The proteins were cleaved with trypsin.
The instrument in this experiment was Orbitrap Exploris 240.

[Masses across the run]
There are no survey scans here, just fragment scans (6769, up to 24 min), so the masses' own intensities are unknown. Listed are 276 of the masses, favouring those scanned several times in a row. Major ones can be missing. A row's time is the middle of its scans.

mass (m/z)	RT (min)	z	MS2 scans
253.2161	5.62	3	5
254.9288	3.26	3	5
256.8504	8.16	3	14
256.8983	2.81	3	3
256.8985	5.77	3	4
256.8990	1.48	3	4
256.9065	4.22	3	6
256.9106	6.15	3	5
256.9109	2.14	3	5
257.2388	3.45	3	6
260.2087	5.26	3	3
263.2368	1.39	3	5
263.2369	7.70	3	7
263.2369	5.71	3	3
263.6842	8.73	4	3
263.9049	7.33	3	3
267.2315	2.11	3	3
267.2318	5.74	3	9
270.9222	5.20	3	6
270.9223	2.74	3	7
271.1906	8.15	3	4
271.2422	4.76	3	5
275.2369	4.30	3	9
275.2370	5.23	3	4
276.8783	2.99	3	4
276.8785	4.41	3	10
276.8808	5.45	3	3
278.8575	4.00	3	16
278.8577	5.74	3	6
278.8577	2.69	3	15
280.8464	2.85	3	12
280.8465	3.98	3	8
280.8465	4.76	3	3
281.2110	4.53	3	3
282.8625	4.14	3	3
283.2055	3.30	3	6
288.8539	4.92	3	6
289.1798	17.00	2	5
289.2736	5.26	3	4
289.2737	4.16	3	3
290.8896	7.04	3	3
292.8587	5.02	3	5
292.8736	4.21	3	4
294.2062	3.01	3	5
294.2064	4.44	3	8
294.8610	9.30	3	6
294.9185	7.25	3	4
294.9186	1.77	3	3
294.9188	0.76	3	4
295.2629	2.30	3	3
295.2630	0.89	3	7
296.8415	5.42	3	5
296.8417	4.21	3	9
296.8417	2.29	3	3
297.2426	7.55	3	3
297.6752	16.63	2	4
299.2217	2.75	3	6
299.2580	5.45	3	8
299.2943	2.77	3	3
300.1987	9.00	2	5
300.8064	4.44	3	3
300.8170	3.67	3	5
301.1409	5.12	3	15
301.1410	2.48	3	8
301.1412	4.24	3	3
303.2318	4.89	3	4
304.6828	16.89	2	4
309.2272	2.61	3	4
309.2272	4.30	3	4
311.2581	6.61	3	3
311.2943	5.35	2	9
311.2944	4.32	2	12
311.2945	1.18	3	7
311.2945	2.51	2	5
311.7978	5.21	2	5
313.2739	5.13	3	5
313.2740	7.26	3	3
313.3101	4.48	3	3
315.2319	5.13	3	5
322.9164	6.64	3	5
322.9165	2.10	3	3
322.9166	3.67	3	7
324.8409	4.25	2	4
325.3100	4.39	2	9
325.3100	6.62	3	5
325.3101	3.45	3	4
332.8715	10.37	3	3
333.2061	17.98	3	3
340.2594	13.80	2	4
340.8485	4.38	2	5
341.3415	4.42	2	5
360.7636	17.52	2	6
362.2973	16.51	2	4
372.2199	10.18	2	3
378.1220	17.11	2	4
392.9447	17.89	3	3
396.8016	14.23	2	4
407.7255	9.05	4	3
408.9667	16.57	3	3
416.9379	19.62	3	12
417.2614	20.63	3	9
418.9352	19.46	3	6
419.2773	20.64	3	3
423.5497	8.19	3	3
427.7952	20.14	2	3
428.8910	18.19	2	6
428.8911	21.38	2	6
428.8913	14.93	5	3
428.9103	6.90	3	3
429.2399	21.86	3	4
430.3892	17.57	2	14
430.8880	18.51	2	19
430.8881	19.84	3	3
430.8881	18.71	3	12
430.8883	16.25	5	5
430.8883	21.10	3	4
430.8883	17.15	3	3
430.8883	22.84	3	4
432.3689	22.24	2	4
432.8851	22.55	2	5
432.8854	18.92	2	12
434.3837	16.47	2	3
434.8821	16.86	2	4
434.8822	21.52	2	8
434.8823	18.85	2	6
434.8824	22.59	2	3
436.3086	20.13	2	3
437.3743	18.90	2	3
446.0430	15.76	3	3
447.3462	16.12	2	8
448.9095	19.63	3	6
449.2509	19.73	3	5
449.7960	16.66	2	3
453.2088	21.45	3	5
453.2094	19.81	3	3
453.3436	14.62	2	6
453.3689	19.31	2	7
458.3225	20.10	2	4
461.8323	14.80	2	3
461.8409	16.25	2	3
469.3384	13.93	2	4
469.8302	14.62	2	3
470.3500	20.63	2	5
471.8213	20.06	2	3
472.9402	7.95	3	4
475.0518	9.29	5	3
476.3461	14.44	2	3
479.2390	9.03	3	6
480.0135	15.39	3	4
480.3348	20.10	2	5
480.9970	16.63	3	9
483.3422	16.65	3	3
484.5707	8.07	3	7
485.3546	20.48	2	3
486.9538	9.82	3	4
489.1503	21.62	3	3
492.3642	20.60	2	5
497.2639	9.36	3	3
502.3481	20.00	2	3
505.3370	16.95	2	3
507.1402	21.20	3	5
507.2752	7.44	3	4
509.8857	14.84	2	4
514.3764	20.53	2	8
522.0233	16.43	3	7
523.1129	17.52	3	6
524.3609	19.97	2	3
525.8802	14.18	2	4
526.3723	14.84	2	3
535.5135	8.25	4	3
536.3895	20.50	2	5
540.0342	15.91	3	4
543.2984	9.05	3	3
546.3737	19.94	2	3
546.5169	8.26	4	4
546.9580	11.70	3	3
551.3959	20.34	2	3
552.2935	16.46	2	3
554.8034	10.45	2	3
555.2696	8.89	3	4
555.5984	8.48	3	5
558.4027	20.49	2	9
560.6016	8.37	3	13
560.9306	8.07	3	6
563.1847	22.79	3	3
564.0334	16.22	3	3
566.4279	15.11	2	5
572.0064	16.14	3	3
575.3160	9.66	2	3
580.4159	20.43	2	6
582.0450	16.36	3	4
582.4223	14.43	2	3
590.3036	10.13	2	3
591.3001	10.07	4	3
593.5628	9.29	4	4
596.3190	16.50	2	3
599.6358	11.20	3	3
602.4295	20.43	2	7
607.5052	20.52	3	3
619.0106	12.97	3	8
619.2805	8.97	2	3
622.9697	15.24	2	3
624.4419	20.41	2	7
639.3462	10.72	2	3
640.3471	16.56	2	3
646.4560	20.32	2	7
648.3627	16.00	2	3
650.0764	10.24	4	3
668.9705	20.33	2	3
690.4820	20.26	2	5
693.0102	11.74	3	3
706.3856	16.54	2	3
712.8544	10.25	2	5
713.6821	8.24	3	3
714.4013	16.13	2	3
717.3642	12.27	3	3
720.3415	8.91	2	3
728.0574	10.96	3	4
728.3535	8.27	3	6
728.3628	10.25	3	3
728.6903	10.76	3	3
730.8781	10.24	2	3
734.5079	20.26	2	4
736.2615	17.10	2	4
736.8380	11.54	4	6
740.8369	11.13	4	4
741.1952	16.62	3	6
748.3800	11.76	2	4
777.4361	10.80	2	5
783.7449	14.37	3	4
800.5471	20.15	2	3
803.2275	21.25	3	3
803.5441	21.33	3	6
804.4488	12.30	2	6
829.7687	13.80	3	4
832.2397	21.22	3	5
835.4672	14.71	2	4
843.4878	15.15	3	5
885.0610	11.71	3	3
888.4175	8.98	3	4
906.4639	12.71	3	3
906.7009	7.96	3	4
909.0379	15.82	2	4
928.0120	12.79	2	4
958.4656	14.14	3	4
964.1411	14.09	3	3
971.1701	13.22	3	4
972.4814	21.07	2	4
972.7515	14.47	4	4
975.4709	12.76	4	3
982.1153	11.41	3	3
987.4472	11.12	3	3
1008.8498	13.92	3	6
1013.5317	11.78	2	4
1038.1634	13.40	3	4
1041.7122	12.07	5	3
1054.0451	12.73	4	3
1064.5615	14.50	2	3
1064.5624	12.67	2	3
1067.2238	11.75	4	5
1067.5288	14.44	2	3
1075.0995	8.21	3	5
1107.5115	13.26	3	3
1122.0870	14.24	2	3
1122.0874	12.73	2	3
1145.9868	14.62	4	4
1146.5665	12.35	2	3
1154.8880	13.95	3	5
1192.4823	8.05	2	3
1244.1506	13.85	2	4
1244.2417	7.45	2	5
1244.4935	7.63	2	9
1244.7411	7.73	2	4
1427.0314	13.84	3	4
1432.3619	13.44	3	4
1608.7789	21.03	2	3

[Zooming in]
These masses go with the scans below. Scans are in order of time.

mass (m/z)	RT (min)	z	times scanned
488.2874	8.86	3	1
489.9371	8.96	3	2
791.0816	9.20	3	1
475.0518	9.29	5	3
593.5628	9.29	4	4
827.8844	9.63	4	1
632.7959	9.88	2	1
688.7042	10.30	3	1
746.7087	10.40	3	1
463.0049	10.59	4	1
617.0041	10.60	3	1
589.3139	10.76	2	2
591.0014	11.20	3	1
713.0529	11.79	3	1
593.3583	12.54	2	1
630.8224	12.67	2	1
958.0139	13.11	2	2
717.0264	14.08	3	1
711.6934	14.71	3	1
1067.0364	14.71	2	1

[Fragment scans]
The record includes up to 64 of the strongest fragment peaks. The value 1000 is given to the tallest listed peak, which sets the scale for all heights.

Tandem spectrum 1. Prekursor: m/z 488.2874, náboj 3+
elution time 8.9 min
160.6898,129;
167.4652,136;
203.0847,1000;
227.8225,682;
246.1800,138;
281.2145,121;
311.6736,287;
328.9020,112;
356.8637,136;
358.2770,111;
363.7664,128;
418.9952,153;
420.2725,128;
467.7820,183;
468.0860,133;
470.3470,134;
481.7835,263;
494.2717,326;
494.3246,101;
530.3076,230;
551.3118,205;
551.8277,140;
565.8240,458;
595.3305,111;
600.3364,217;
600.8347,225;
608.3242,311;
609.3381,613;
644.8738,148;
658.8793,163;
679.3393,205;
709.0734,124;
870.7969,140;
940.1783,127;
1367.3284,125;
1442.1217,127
Candidate: RPRPDLNLPASVK
Match confidence: firm, 99%
Peak identities: [(246.1800, "y2"), (311.6736, "b5²⁺"), (481.7835, "b8²⁺"), (530.3076, "b9²⁺"), (565.8240, "b10²⁺"), (600.3364, "b11-H2O²⁺"), (600.8347, "b11-NH3²⁺"), (609.3381, "b11²⁺"), (644.8738, "y12-H2O²⁺"), (658.8793, "b12²⁺")]

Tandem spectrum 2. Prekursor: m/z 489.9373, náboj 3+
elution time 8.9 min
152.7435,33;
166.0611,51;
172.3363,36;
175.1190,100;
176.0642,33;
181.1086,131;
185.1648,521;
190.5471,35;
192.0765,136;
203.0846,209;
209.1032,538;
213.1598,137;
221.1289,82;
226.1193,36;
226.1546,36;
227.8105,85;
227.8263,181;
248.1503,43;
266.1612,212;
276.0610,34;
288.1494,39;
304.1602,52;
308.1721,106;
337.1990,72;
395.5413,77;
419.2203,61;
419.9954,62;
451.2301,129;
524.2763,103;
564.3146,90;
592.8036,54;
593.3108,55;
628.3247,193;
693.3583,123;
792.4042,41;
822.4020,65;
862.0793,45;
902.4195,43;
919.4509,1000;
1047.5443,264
Candidate: LVAHKPEEIFER
Match confidence: firm, 99%
Peak identities: [(175.1190, "y1"), (181.1086, "AH-CO internal"), (185.1648, "a2"), (209.1032, "AH internal"), (213.1598, "b2"), (226.1193, "y3²⁺"), (226.1546, "KP internal"), (266.1612, "HK internal"), (304.1602, "y2"), (308.1721, "VAH internal"), (337.1990, "AHK internal"), (395.5413, "y9³⁺"), (419.2203, "y10³⁺"), (451.2301, "y3"), (524.2763, "y8²⁺"), (564.3146, "y4"), (592.8036, "y9²⁺"), (593.3108, "y9²⁺+i"), (628.3247, "y10²⁺"), (693.3583, "y5"), (822.4020, "y6"), (902.4195, "y7-NH3"), (919.4509, "y7"), (1047.5443, "y8")]

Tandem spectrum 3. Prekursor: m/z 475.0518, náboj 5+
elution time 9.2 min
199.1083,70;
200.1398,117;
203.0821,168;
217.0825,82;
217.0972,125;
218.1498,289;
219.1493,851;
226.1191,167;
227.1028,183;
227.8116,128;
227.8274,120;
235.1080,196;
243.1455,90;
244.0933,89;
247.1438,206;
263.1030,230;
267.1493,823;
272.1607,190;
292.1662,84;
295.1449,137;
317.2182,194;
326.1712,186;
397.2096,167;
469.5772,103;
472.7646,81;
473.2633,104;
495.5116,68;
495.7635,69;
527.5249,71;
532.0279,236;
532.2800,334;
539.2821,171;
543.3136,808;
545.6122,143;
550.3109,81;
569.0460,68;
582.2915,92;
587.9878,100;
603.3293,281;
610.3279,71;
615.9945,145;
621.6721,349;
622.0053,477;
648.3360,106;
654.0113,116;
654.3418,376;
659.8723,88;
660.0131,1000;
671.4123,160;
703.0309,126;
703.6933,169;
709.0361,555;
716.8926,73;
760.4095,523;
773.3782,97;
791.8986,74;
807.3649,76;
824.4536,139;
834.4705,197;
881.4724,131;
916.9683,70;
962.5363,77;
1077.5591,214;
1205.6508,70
Candidate: VFFDTNKSNIKDQYKPEVAK
Match confidence: firm, 99%
Peak identities: [(199.1083, "PE-CO internal"), (200.1398, "y2-H2O"), (217.0825, "DT internal"), (218.1498, "y2"), (219.1493, "a2"), (227.1028, "PE internal"), (235.1080, "FD-CO internal"), (243.1455, "NK internal"), (244.0933, "DQ internal"), (247.1438, "b2"), (263.1030, "FD internal"), (267.1493, "FF-CO internal"), (272.1607, "y5²⁺"), (292.1662, "YK internal"), (295.1449, "FF internal"), (317.2182, "y3"), (326.1712, "PEV internal"), (397.2096, "PEVA internal"), (472.7646, "y8-H2O²⁺"), (539.2821, "y9²⁺"), (543.3136, "y5"), (587.9878, "y15³⁺"), (603.3293, "y10²⁺"), (621.6721, "y16³⁺"), (622.0053, "y16³⁺+i"), (659.8723, "y11²⁺"), (660.0131, "y17³⁺"), (671.4123, "y6"), (709.0361, "y18³⁺"), (716.8926, "y12²⁺"), (760.4095, "y13²⁺"), (824.4536, "y14²⁺"), (834.4705, "y7"), (881.4724, "y15²⁺"), (962.5363, "y8"), (1077.5591, "y9"), (1205.6508, "y10")]

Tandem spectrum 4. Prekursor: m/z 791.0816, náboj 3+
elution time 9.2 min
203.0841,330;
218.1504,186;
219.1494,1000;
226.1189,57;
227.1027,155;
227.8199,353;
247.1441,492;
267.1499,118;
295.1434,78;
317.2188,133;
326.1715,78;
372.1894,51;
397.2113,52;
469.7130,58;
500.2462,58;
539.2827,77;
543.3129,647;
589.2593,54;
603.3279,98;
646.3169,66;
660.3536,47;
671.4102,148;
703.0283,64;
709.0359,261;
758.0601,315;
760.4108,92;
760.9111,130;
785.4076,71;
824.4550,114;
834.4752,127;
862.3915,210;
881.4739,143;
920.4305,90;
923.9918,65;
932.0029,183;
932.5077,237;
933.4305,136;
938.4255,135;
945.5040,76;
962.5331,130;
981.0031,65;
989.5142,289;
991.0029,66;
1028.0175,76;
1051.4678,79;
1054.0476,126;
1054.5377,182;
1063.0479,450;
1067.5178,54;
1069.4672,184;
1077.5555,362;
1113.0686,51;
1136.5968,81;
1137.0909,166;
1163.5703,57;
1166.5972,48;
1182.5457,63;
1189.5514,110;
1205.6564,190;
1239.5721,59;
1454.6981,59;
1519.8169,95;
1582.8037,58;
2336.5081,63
Same neutral mass as scan 3, in a different charge state and at about the same time. Recurring here: that scan's y9, y9²⁺, y10, y10²⁺, y13²⁺, y14²⁺, y15²⁺ and y18³⁺.
Candidate: VFFDTNKSNIKDQYKPEVAK
Match confidence: firm, 99%
Peak identities: [(218.1504, "y2"), (219.1494, "a2"), (227.1027, "PE internal"), (247.1441, "b2"), (267.1499, "FF-CO internal"), (295.1434, "FF internal"), (317.2188, "y3"), (326.1715, "PEV internal"), (372.1894, "KDQ internal"), (397.2113, "PEVA internal"), (539.2827, "y9²⁺"), (543.3129, "y5"), (603.3279, "y10²⁺"), (671.4102, "y6"), (709.0359, "y18³⁺"), (758.0601, "y19³⁺"), (760.4108, "y13²⁺"), (760.9111, "y13²⁺+i"), (785.4076, "parent-NH3³⁺"), (824.4550, "y14²⁺"), (834.4752, "y7"), (881.4739, "y15²⁺"), (932.0029, "y16²⁺"), (932.5077, "y16²⁺+i"), (945.5040, "y8-NH3"), (962.5331, "y8"), (981.0031, "y17-NH3²⁺"), (989.5142, "y17²⁺"), (1028.0175, "b17²⁺"), (1054.0476, "y18-H2O²⁺"), (1054.5377, "y18-NH3²⁺"), (1063.0479, "y18²⁺"), (1077.5555, "y9"), (1113.0686, "b19²⁺"), (1136.5968, "y19²⁺"), (1137.0909, "y19²⁺+i"), (1166.5972, "b10"), (1205.6564, "y10"), (1519.8169, "y13")]

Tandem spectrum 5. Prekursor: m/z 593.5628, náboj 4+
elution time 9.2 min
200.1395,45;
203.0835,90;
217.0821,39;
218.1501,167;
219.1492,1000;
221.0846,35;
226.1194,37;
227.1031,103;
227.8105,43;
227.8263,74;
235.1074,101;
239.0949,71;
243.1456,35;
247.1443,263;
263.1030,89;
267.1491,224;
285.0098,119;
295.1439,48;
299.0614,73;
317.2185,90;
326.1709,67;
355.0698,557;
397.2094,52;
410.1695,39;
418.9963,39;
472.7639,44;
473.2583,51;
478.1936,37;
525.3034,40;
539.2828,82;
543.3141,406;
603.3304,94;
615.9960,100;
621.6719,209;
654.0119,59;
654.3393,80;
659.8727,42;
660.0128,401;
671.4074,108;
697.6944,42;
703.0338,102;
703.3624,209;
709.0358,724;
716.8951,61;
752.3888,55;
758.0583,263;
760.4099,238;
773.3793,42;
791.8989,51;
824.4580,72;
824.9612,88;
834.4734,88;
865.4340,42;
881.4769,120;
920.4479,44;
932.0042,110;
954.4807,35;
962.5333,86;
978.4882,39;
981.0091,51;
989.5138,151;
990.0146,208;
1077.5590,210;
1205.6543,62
Same neutral mass as scan 3, in a different charge state and at about the same time. The peaks in common include that scan's y11²⁺, y12²⁺, y13²⁺, y14²⁺, y15²⁺, y16³⁺, y17³⁺ and y18³⁺.
Candidate: VFFDTNKSNIKDQYKPEVAK
Match confidence: firm, 99%
Peak identities: [(200.1395, "y2-H2O"), (217.0821, "DT internal"), (218.1501, "y2"), (219.1492, "a2"), (227.1031, "PE internal"), (235.1074, "FD-CO internal"), (243.1456, "NK internal"), (247.1443, "b2"), (263.1030, "FD internal"), (267.1491, "FF-CO internal"), (295.1439, "FF internal"), (317.2185, "y3"), (326.1709, "PEV internal"), (397.2094, "PEVA internal"), (410.1695, "FFD internal"), (472.7639, "y8-H2O²⁺"), (473.2583, "y8-NH3²⁺"), (478.1936, "FDTN internal"), (525.3034, "y5-H2O"), (539.2828, "y9²⁺"), (543.3141, "y5"), (603.3304, "y10²⁺"), (621.6719, "y16³⁺"), (659.8727, "y11²⁺"), (660.0128, "y17³⁺"), (671.4074, "y6"), (709.0358, "y18³⁺"), (716.8951, "y12²⁺"), (758.0583, "y19³⁺"), (760.4099, "y13²⁺"), (824.4580, "y14²⁺"), (824.9612, "y14²⁺+i"), (834.4734, "y7"), (881.4769, "y15²⁺"), (932.0042, "y16²⁺"), (954.4807, "b16-H2O²⁺"), (962.5333, "y8"), (981.0091, "y17-NH3²⁺"), (989.5138, "y17²⁺"), (990.0146, "y17²⁺+i"), (1077.5590, "y9"), (1205.6543, "y10")]

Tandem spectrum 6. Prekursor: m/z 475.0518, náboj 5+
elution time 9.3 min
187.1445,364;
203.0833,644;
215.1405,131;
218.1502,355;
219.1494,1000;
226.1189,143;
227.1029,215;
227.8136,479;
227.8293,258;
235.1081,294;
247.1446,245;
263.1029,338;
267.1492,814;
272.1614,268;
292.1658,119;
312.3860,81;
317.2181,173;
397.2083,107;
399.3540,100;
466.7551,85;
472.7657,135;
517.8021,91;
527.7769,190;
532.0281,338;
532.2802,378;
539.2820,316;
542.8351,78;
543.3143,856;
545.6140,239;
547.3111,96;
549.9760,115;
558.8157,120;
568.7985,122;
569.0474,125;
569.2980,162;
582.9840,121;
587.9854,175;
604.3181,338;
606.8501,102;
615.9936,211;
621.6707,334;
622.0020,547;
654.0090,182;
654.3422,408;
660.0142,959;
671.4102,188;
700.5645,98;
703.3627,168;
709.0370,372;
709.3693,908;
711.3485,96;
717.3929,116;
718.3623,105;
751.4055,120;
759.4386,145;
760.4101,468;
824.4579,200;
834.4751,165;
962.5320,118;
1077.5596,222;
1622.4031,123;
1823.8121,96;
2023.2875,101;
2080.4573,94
Same precursor as scan 3 and at about the same time. The peaks in common include scan 3's y9, y9²⁺, y13²⁺, y14²⁺, y15³⁺, y16³⁺, y17³⁺ and y18³⁺.
Candidate: VFFDTNKSNIKDQYKPEVAK
Match confidence: firm, 99%
Peak identities: [(218.1502, "y2"), (219.1494, "a2"), (227.1029, "PE internal"), (235.1081, "FD-CO internal"), (247.1446, "b2"), (263.1029, "FD internal"), (272.1614, "y5²⁺"), (292.1658, "YK internal"), (317.2181, "y3"), (397.2083, "PEVA internal"), (472.7657, "y8-H2O²⁺"), (539.2820, "y9²⁺"), (543.3143, "y5"), (549.9760, "y14³⁺"), (587.9854, "y15³⁺"), (621.6707, "y16³⁺"), (622.0020, "y16³⁺+i"), (660.0142, "y17³⁺"), (671.4102, "y6"), (709.0370, "y18³⁺"), (709.3693, "y18³⁺+i"), (751.4055, "y13-H2O²⁺"), (760.4101, "y13²⁺"), (824.4579, "y14²⁺"), (834.4751, "y7"), (962.5320, "y8"), (1077.5596, "y9")]

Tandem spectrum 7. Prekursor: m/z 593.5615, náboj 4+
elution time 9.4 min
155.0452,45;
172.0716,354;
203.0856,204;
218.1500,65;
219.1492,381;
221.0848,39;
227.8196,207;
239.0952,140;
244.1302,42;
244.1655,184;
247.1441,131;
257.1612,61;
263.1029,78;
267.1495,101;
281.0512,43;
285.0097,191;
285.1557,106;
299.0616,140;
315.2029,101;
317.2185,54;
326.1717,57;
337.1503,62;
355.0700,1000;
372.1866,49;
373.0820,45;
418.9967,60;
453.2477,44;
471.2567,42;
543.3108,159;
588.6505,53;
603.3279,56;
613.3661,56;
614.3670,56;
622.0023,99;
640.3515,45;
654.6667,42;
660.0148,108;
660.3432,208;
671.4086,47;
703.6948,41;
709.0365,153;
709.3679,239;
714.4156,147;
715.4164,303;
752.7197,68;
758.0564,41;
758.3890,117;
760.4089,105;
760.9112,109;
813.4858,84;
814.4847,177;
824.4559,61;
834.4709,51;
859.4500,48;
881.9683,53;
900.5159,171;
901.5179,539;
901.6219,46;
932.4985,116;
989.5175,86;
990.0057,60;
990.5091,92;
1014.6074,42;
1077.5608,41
The same precursor as scan 5 and at about the same time. Shared peaks include scan 5's y9, y10²⁺, y13²⁺, y14²⁺, y17²⁺, y17³⁺, y18³⁺ and y19³⁺.
Candidate: VFFDTNKSNIKDQYKPEVAK
Match confidence: firm, 99%
Peak identities: [(218.1500, "y2"), (219.1492, "a2"), (247.1441, "b2"), (317.2185, "y3"), (543.3108, "y5"), (603.3279, "y10²⁺"), (660.0148, "y17³⁺"), (660.3432, "y17³⁺+i"), (671.4086, "y6"), (709.0365, "y18³⁺"), (709.3679, "y18³⁺+i"), (758.0564, "y19³⁺"), (760.4089, "y13²⁺"), (760.9112, "y13²⁺+i"), (824.4559, "y14²⁺"), (834.4709, "y7"), (989.5175, "y17²⁺"), (1077.5608, "y9")]
Looks chimeric with: GNISVTANIAPK, 2+, precursor 592.84. Ions: b2 172.0716, y2 244.1655, b3 285.1557, y3 315.2029, b4 372.1866, b5 471.2567, y6 613.3661, y7 714.4156, y8 813.4858, y9 900.5159

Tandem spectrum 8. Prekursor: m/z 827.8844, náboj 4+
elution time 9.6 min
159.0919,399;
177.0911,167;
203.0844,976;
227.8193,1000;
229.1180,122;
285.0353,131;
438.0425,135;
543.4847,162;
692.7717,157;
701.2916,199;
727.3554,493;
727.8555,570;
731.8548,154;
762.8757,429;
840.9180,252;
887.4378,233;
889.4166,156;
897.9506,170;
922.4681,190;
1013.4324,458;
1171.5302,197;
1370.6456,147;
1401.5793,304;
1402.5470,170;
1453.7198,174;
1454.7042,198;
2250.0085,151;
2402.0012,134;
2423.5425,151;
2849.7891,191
Candidate: no peptide assigned

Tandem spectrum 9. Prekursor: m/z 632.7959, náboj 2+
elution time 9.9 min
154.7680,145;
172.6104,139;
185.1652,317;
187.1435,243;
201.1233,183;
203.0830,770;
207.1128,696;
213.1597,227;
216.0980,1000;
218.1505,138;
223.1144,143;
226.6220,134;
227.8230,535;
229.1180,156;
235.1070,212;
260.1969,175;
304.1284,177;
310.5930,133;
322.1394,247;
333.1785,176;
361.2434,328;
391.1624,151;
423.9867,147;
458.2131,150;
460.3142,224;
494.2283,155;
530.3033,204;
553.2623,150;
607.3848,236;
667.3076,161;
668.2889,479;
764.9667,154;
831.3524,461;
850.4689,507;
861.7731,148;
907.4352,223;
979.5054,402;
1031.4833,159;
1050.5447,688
Candidate: AYSLYNGYDAK
Match confidence: firm, 99%
Peak identities: [(201.1233, "y2-NH3"), (207.1128, "a2"), (218.1505, "y2"), (235.1070, "b2"), (304.1284, "b3-H2O"), (322.1394, "b3"), (333.1785, "y3"), (553.2623, "y5"), (667.3076, "y6")]

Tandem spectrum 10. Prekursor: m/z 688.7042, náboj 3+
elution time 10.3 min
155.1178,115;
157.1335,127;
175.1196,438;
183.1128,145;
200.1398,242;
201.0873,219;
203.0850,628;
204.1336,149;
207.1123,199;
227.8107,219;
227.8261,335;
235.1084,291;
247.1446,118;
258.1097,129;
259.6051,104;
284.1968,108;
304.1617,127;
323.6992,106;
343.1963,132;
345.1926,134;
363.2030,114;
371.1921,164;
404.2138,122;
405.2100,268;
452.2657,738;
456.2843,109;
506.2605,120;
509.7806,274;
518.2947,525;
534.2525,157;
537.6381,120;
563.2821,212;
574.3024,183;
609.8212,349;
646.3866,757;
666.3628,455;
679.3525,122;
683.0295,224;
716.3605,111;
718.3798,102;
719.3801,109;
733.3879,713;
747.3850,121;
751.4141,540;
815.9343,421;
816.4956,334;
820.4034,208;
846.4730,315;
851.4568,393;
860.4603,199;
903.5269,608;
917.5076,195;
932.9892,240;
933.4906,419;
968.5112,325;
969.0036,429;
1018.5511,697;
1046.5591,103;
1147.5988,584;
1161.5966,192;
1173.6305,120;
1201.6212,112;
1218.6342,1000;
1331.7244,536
Candidate: KAYAEGLLAEDSGIKLTER
Match confidence: firm, 99%
Peak identities: [(175.1196, "y1"), (183.1128, "b2-NH3"), (200.1398, "b2"), (201.0873, "AE internal"), (207.1123, "AY-CO internal"), (235.1084, "AY internal"), (258.1097, "AEG internal"), (284.1968, "GLL internal"), (304.1617, "y2"), (323.6992, "y5²⁺"), (345.1926, "b3-H2O"), (363.2030, "b3"), (371.1921, "AEGL internal"), (405.2100, "y3"), (452.2657, "y8²⁺"), (509.7806, "y9²⁺"), (518.2947, "y4"), (563.2821, "b5"), (574.3024, "y10²⁺"), (609.8212, "y11²⁺"), (646.3866, "y5"), (666.3628, "y12²⁺"), (683.0295, "parent-NH3³⁺"), (716.3605, "b7-NH3"), (733.3879, "b7"), (751.4141, "y14²⁺"), (815.9343, "y15²⁺"), (816.4956, "y7"), (846.4730, "b8"), (851.4568, "y16²⁺"), (903.5269, "y8"), (917.5076, "b9"), (932.9892, "y17²⁺"), (933.4906, "y17²⁺+i"), (968.5112, "y18²⁺"), (1018.5511, "y9"), (1046.5591, "b10"), (1147.5988, "y10"), (1218.6342, "y11"), (1331.7244, "y12")]

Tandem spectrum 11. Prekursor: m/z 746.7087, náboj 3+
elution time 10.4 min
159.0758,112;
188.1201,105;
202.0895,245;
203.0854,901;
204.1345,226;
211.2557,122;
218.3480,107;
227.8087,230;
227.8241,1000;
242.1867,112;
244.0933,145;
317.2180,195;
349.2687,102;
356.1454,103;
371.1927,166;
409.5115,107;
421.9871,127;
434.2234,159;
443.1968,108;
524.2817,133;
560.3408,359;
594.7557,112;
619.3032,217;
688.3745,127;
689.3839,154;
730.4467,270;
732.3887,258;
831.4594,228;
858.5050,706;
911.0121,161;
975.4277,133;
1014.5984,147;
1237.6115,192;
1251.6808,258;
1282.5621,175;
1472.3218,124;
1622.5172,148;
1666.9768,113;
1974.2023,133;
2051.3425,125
Candidate: ASN(deam)GSNRNATYSGVGAGIGSVIGK
Match confidence: fair, 70%
Runners-up: ASNGSNRN(deam)ATYSGVGAGIGSVIGK (speculative, 10%); ASNGSN(deam)RNATYSGVGAGIGSVIGK (speculative, 10%)
Peak identities, taking the likeliest candidate: [(159.0758, "b2"), (204.1345, "y2"), (317.2180, "y3"), (560.3408, "y6"), (730.4467, "y8"), (858.5050, "y10"), (1014.5984, "y12")]

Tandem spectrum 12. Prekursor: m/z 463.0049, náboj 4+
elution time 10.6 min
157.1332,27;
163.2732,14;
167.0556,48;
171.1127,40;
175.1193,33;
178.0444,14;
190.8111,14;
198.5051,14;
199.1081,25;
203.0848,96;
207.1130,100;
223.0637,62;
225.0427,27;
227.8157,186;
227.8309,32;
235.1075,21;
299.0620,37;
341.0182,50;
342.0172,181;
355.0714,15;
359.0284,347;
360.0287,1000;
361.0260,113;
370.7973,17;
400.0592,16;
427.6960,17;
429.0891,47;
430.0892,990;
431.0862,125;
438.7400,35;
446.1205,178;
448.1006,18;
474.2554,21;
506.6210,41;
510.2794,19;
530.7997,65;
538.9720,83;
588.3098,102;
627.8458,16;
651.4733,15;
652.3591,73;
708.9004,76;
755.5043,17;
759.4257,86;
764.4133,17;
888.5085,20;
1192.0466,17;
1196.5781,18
Candidate: YAPTLKDLAPRDFVSR
Match confidence: firm, 99%
Peak identities: [(175.1193, "y1"), (207.1130, "a2"), (235.1075, "b2"), (438.7400, "y7²⁺"), (474.2554, "y8²⁺"), (506.6210, "y13³⁺"), (530.7997, "y9²⁺"), (538.9720, "y14³⁺"), (588.3098, "y10²⁺"), (652.3591, "y11²⁺"), (708.9004, "y12²⁺"), (759.4257, "y13²⁺")]

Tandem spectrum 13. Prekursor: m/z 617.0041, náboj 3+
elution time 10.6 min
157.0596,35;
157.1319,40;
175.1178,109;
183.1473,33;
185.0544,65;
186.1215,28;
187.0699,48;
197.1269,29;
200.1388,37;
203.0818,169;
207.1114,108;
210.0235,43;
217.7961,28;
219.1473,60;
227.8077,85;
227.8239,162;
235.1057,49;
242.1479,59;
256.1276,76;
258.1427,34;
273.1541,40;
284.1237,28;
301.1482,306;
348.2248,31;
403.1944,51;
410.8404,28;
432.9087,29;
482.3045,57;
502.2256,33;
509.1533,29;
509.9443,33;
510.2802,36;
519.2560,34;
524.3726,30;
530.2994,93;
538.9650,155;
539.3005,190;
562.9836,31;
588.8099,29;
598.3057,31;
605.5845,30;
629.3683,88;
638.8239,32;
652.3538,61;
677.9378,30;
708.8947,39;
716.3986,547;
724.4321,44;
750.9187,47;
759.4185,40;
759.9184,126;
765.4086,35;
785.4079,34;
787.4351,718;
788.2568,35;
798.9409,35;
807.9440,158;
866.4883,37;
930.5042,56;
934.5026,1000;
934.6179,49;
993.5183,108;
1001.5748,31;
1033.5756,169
Same neutral mass as scan 12, at another charge and at about the same time. The peaks in common include that scan's b2, y1, y11²⁺, y12²⁺, y13²⁺ and y14³⁺.
Candidate: YAPTLKDLAPRDFVSR
Match confidence: good, 90%
Peak identities: [(175.1178, "y1"), (207.1114, "a2"), (235.1057, "b2"), (538.9650, "y14³⁺"), (539.3005, "y14³⁺+i"), (652.3538, "y11²⁺"), (708.8947, "y12²⁺"), (759.4185, "y13²⁺"), (798.9409, "y14-H2O²⁺"), (807.9440, "y14²⁺")]
Looks chimeric with: SNVFASVNQLR, 2+, precursor 617.83. Ions: b3 301.1482, y4 530.2994, y5 629.3683, y6 716.3986, y7 787.4351, y8 934.5026, y9 1033.5756

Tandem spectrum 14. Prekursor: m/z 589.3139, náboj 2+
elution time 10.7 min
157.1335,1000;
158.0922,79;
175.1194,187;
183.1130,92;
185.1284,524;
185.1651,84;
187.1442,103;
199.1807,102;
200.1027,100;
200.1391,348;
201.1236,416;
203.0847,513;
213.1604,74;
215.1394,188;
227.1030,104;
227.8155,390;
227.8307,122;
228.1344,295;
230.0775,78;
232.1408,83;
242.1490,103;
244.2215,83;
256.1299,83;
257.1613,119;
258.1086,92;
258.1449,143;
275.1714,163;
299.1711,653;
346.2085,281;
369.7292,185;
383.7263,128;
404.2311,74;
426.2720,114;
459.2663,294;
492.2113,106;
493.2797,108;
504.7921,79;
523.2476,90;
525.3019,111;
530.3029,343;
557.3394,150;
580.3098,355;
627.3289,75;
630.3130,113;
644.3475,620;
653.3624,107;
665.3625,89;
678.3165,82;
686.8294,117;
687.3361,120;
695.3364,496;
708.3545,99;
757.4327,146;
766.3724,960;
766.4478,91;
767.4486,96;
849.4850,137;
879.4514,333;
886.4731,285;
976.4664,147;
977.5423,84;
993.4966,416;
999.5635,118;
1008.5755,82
Candidate: ALNLADSFAQK
Match confidence: firm, 99%
Peak identities: [(157.1335, "a2"), (185.1284, "b2"), (200.1027, "AQ internal"), (200.1391, "LN-CO internal"), (228.1344, "LN internal"), (257.1613, "y2-H2O"), (258.1449, "y2-NH3"), (275.1714, "y2"), (299.1711, "b3"), (346.2085, "y3"), (493.2797, "y4"), (580.3098, "y5"), (695.3364, "y6"), (766.3724, "y7"), (879.4514, "y8"), (976.4664, "y9-NH3"), (993.4966, "y9")]

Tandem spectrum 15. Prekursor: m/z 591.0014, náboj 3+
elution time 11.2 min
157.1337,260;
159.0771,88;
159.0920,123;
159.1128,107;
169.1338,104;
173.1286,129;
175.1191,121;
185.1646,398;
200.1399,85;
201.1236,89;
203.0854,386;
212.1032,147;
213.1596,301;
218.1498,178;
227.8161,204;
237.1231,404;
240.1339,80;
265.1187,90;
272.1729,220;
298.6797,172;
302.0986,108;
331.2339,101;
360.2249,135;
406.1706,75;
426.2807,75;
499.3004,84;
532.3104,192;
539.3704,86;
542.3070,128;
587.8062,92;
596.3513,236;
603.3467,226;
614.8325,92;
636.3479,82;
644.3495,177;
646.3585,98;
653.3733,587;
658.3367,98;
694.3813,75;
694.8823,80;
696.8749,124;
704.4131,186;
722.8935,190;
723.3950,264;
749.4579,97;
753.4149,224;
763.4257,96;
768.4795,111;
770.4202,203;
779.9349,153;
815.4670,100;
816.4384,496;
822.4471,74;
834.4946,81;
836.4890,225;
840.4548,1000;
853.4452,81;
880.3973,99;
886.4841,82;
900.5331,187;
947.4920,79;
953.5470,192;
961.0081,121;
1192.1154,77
Candidate: LRASNIDTPVIMLTAR
Match confidence: fair, 80%
Peak identities: [(175.1191, "y1"), (542.3070, "b5"), (704.4131, "y6"), (763.4257, "b14²⁺"), (770.4202, "b7"), (853.4452, "b8-H2O"), (900.5331, "y8")]

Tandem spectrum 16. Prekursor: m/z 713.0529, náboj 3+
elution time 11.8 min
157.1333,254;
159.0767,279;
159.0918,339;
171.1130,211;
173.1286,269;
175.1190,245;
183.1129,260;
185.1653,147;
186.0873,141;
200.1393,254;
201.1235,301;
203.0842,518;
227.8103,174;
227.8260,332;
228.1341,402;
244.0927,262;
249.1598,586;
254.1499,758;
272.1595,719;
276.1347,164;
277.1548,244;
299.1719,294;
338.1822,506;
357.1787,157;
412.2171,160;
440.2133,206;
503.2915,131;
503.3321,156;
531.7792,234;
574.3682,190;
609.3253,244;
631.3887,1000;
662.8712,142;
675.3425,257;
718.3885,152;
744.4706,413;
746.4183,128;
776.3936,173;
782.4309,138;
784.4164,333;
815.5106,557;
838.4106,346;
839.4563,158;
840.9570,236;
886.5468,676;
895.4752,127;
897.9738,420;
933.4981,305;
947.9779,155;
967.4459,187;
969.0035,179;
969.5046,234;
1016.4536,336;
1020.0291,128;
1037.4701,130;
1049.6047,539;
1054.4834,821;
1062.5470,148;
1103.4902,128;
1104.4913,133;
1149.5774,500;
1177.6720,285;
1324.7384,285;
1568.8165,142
Candidate: ASLANLNEFQYAAIGASLRK
Match confidence: firm, 99%
Peak identities: [(159.0767, "b2"), (171.1130, "IG internal"), (173.1286, "SL-CO internal"), (183.1129, "SL-H2O internal"), (186.0873, "AN internal"), (200.1393, "y3-NH3²⁺"), (201.1235, "SL internal"), (244.0927, "NE internal"), (254.1499, "b3-H2O"), (272.1595, "b3"), (276.1347, "FQ internal"), (357.1787, "LNE internal"), (440.2133, "b5-NH3"), (503.3321, "y4"), (574.3682, "y5"), (631.3887, "y6"), (662.8712, "y12²⁺"), (718.3885, "y13-H2O²⁺"), (744.4706, "y7"), (784.4164, "y14²⁺"), (815.5106, "y8"), (840.9570, "y15²⁺"), (886.5468, "y9"), (897.9738, "y16²⁺"), (933.4981, "y17²⁺"), (1049.6047, "y10"), (1177.6720, "y11"), (1324.7384, "y12")]
Looks chimeric with: AGVAVADIKNLTVWGNHSPTMYADYR, 4+, precursor 713.11. Ions: y1 175.1190, b3 228.1341, b4 299.1719, y2 338.1822, y8 1016.4536, y9 1103.4902

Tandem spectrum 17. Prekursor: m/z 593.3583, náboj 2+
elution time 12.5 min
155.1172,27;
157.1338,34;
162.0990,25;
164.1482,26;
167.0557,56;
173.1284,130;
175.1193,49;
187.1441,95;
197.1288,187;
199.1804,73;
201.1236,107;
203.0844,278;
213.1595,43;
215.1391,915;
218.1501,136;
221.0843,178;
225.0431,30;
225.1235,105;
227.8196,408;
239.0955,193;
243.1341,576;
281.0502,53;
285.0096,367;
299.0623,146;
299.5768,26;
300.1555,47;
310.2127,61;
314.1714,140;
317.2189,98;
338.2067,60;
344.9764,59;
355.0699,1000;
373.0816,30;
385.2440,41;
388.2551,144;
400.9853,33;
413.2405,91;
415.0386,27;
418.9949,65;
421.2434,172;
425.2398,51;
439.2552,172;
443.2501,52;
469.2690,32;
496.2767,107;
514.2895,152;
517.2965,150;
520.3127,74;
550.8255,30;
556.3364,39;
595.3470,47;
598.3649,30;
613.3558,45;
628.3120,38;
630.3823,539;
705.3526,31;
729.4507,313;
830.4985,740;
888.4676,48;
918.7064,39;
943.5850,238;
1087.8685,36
Candidate: ELITVLEAVAK
Match confidence: firm, 99%
Peak identities: [(201.1236, "y2-NH3"), (213.1595, "VL internal"), (215.1391, "a2"), (218.1501, "y2"), (225.1235, "b2-H2O"), (243.1341, "b2"), (300.1555, "EAV internal"), (314.1714, "LEA internal"), (317.2189, "y3"), (338.2067, "b3-H2O"), (388.2551, "y4"), (413.2405, "VLEA internal"), (439.2552, "b4-H2O"), (443.2501, "TVLE internal"), (517.2965, "y5"), (556.3364, "b5"), (613.3558, "y6-NH3"), (630.3823, "y6"), (729.4507, "y7"), (830.4985, "y8"), (943.5850, "y9")]

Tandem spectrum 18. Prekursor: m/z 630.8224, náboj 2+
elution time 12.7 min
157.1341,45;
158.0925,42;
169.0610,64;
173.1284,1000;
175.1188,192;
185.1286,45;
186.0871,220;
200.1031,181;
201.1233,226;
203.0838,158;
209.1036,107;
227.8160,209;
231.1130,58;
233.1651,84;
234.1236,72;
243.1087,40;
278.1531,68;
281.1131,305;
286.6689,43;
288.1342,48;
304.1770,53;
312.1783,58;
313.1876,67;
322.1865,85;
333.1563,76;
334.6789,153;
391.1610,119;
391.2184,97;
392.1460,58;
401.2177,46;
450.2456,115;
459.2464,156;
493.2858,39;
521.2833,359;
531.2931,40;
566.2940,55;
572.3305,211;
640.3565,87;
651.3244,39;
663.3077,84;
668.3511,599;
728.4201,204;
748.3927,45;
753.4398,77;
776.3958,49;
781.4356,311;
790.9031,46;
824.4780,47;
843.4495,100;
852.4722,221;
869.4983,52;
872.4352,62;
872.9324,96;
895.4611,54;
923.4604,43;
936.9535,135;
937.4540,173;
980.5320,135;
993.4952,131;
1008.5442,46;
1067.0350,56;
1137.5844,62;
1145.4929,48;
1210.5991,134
Candidate: HAIQAFLAQFD
Match confidence: firm, 99%
Peak identities: [(209.1036, "b2"), (281.1131, "y2"), (304.1770, "b3-H2O"), (313.1876, "AIQ internal"), (322.1865, "b3"), (334.6789, "b6²⁺"), (391.1610, "y3-H2O"), (391.2184, "b7²⁺"), (392.1460, "y3-NH3"), (450.2456, "b4"), (493.2858, "a5"), (521.2833, "b5"), (640.3565, "a6"), (651.3244, "b6-NH3"), (668.3511, "b6"), (753.4398, "a7"), (781.4356, "b7"), (824.4780, "a8"), (852.4722, "b8"), (980.5320, "b9")]

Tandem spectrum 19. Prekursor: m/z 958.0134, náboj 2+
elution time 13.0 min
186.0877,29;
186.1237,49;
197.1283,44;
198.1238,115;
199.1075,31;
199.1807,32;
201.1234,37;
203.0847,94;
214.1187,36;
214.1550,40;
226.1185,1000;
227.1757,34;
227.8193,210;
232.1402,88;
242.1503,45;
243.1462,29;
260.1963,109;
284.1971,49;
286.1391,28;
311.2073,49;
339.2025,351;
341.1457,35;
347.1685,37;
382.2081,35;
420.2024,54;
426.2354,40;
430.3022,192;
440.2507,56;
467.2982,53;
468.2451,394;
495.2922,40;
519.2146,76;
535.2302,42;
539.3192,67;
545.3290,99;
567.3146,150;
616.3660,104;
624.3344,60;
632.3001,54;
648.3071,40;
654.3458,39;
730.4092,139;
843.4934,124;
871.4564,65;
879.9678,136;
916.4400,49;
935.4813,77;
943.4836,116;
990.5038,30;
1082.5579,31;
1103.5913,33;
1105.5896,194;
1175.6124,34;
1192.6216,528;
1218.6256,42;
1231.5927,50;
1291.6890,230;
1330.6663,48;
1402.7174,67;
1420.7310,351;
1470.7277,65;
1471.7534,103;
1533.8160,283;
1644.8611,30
Candidate: GVPQIEVSFDINADGILK
Match confidence: firm, 99%
Peak identities: [(186.0877, "NA internal"), (197.1283, "VP internal"), (198.1238, "PQ-CO internal"), (199.1807, "IL-CO internal"), (214.1550, "QI-CO internal"), (226.1185, "PQ internal"), (227.1757, "IL internal"), (242.1503, "QI internal"), (260.1963, "y2"), (284.1971, "GIL internal"), (286.1391, "DGI internal"), (339.2025, "PQI internal"), (382.2081, "b4"), (430.3022, "y4"), (467.2982, "a5"), (468.2451, "PQIE internal"), (495.2922, "b5"), (545.3290, "y5"), (567.3146, "PQIEV internal"), (616.3660, "y6"), (624.3344, "b6"), (654.3458, "PQIEVS internal"), (730.4092, "y7"), (843.4934, "y8"), (871.4564, "y16-NH3²⁺"), (879.9678, "y16²⁺"), (1105.5896, "y10"), (1192.6216, "y11"), (1291.6890, "y12"), (1402.7174, "y13-H2O"), (1420.7310, "y13"), (1533.8160, "y14"), (1644.8611, "y15-NH3")]

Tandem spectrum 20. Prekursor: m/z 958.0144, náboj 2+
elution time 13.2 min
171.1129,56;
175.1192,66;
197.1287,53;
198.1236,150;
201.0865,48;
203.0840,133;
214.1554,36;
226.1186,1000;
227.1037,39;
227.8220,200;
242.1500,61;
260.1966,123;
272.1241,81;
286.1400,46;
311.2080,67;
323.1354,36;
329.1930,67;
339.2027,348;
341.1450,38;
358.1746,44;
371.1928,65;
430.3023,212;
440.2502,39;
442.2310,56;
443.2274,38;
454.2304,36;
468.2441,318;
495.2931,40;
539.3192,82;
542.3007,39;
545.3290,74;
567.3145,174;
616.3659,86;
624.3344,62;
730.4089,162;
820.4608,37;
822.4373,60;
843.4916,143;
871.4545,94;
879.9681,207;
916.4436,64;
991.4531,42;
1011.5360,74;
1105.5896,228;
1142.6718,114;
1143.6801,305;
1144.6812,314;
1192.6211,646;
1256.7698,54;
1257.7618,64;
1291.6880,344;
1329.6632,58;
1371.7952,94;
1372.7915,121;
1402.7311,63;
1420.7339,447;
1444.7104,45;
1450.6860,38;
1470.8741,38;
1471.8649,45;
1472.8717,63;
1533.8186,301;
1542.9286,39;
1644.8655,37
Same precursor as scan 19 and at about the same time. The peaks in common include scan 19's y7, y8, y10, y11, y12, y13, y14 and y16²⁺.
Candidate: GVPQIEVSFDINADGILK
Match confidence: firm, 99%
Peak identities: [(260.1966, "y2"), (286.1400, "DGI internal"), (339.2027, "PQI internal"), (371.1928, "QIE internal"), (430.3023, "y4"), (468.2441, "PQIE internal"), (495.2931, "b5"), (545.3290, "y5"), (567.3145, "PQIEV internal"), (616.3659, "y6"), (624.3344, "b6"), (730.4089, "y7"), (822.4373, "y15-H2O²⁺"), (843.4916, "y8"), (871.4545, "y16-NH3²⁺"), (879.9681, "y16²⁺"), (1105.5896, "y10"), (1192.6211, "y11"), (1291.6880, "y12"), (1402.7311, "y13-H2O"), (1420.7339, "y13"), (1533.8186, "y14")]

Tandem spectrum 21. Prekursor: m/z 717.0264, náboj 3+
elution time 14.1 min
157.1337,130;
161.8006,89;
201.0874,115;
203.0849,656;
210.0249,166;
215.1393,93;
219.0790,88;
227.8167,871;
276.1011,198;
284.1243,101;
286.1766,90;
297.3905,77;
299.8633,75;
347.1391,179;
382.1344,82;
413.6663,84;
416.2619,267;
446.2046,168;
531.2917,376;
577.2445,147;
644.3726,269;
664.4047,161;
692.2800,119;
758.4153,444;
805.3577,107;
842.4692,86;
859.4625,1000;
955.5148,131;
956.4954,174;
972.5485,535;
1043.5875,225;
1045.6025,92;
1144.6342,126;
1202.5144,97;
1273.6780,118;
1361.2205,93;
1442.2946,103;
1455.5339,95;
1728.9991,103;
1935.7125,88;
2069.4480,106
Candidate: GAM(ox)AVMDIAETAITNLDQIR
Match confidence: firm, 99%
Peak identities: [(201.0874, "AE internal"), (215.1393, "IT internal"), (219.0790, "AM(ox) internal"), (276.1011, "b3"), (286.1766, "TAI internal"), (347.1391, "b4"), (416.2619, "y3"), (446.2046, "b5"), (531.2917, "y4"), (577.2445, "b6"), (644.3726, "y5"), (692.2800, "b7"), (758.4153, "y6"), (805.3577, "b8"), (859.4625, "y7"), (955.5148, "y8-NH3"), (972.5485, "y8"), (1043.5875, "y9"), (1144.6342, "y10"), (1273.6780, "y11")]

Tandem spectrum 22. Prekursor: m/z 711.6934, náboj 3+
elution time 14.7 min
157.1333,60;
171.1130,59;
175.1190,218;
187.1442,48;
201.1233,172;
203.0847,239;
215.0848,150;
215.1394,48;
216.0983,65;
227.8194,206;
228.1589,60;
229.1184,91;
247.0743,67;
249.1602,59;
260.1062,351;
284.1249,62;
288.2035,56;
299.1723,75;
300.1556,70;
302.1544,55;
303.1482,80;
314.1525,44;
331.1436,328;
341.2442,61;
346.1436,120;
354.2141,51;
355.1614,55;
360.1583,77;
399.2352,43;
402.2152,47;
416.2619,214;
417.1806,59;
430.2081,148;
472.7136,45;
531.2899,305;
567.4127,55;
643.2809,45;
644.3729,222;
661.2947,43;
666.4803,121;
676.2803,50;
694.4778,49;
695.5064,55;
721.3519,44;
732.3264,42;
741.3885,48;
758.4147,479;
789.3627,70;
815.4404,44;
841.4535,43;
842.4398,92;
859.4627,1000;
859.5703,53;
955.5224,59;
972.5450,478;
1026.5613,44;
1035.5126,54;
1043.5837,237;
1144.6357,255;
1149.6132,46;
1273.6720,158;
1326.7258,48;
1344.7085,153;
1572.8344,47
Compared with scan 21, the neutral mass is about 16.00 Da lighter. The peaks in common include scan 21's y4, y5, y6, y7, y8, y9, y10 and y11. Shifted by that mass: that scan's b3 to 260.1062, b4 to 331.1436, b5 to 430.2081, b7 to 676.2803, b8 to 789.3627.
Candidate: GAMAVMDIAETAITNLDQIR
Match confidence: firm, 99%
Peak identities: [(171.1130, "AV internal"), (175.1190, "y1"), (187.1442, "IT-CO internal"), (201.1233, "DI-CO internal"), (203.0847, "AM internal"), (215.1394, "IT internal"), (216.0983, "TN internal"), (229.1184, "DI internal"), (247.0743, "MD internal"), (260.1062, "b3"), (288.2035, "y2"), (300.1556, "DIA internal"), (302.1544, "MAV internal"), (303.1482, "a4"), (331.1436, "b4"), (346.1436, "VMD internal"), (360.1583, "MDI internal"), (399.2352, "y3-NH3"), (402.2152, "a5"), (416.2619, "y3"), (417.1806, "AVMD internal"), (430.2081, "b5"), (531.2899, "y4"), (644.3729, "y5"), (676.2803, "b7"), (741.3885, "y6-NH3"), (758.4147, "y6"), (789.3627, "b8"), (841.4535, "y7-H2O"), (842.4398, "y7-NH3"), (859.4627, "y7"), (955.5224, "y8-NH3"), (972.5450, "y8"), (1026.5613, "y9-NH3"), (1043.5837, "y9"), (1144.6357, "y10"), (1273.6720, "y11"), (1344.7085, "y12"), (1572.8344, "y14")]

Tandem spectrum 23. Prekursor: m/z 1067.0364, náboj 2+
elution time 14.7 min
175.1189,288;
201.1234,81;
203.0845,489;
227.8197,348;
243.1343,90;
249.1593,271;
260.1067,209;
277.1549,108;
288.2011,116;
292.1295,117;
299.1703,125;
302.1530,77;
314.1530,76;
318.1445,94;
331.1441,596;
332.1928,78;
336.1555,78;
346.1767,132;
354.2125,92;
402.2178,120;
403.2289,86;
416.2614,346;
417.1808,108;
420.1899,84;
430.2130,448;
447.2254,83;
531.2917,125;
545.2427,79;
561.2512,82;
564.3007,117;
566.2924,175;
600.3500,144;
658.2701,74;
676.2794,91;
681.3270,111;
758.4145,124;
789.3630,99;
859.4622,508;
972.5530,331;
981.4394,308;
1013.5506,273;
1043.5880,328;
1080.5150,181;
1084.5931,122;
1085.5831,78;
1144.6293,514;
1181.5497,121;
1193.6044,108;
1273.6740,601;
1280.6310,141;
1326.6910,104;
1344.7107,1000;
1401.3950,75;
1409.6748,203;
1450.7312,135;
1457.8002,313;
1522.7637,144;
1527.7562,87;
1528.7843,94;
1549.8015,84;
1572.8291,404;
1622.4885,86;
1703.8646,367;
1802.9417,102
The same neutral mass as scan 22, at another charge and at about the same time. The peaks in common include scan 22's y6, y7, y8, y9, y10, y11, y12 and y14.
Candidate: GAMAVMDIAETAITNLDQIR
Match confidence: firm, 99%
Peak identities: [(175.1189, "y1"), (203.0845, "AM internal"), (260.1067, "b3"), (288.2011, "y2"), (302.1530, "MAV internal"), (331.1441, "b4"), (402.2178, "a5"), (416.2614, "y3"), (417.1808, "AVMD internal"), (430.2130, "b5"), (531.2917, "y4"), (561.2512, "b6"), (564.3007, "y10-NH3²⁺"), (658.2701, "b7-H2O"), (676.2794, "b7"), (758.4145, "y6"), (789.3630, "b8"), (859.4622, "y7"), (972.5530, "y8"), (1043.5880, "y9"), (1144.6293, "y10"), (1273.6740, "y11"), (1326.6910, "y12-H2O"), (1344.7107, "y12"), (1457.8002, "y13"), (1572.8291, "y14"), (1703.8646, "y15"), (1802.9417, "y16")]
Looks chimeric with: YISTFLESLVNWDYANAK, 2+, precursor 1067.53. Ions: b2 277.1549, y3 332.1928, y4 403.2289, y5 566.2924, y8 981.4394, y9 1080.5150, y11 1280.6310, y12 1409.6748, y13 1522.7637

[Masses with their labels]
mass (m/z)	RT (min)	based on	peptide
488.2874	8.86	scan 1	RPRPDLNLPASVK
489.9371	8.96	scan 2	LVAHKPEEIFER
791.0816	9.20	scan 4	VFFDTNKSNIKDQYKPEVAK
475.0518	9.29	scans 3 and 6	VFFDTNKSNIKDQYKPEVAK
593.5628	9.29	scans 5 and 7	VFFDTNKSNIKDQYKPEVAK
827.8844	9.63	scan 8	unassigned
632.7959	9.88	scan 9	AYSLYNGYDAK
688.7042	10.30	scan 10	KAYAEGLLAEDSGIKLTER
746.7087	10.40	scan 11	ASN(deam)GSNRNATYSGVGAGIGSVIGK (uncertain)
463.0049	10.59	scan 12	YAPTLKDLAPRDFVSR
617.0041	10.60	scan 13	YAPTLKDLAPRDFVSR
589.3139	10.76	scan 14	ALNLADSFAQK
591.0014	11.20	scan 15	LRASNIDTPVIMLTAR (uncertain)
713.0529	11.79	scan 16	ASLANLNEFQYAAIGASLRK
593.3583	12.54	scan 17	ELITVLEAVAK
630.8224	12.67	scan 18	HAIQAFLAQFD
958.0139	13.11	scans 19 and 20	GVPQIEVSFDINADGILK
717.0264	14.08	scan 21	GAM(ox)AVMDIAETAITNLDQIR
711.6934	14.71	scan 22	GAMAVMDIAETAITNLDQIR
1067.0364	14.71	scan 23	GAMAVMDIAETAITNLDQIR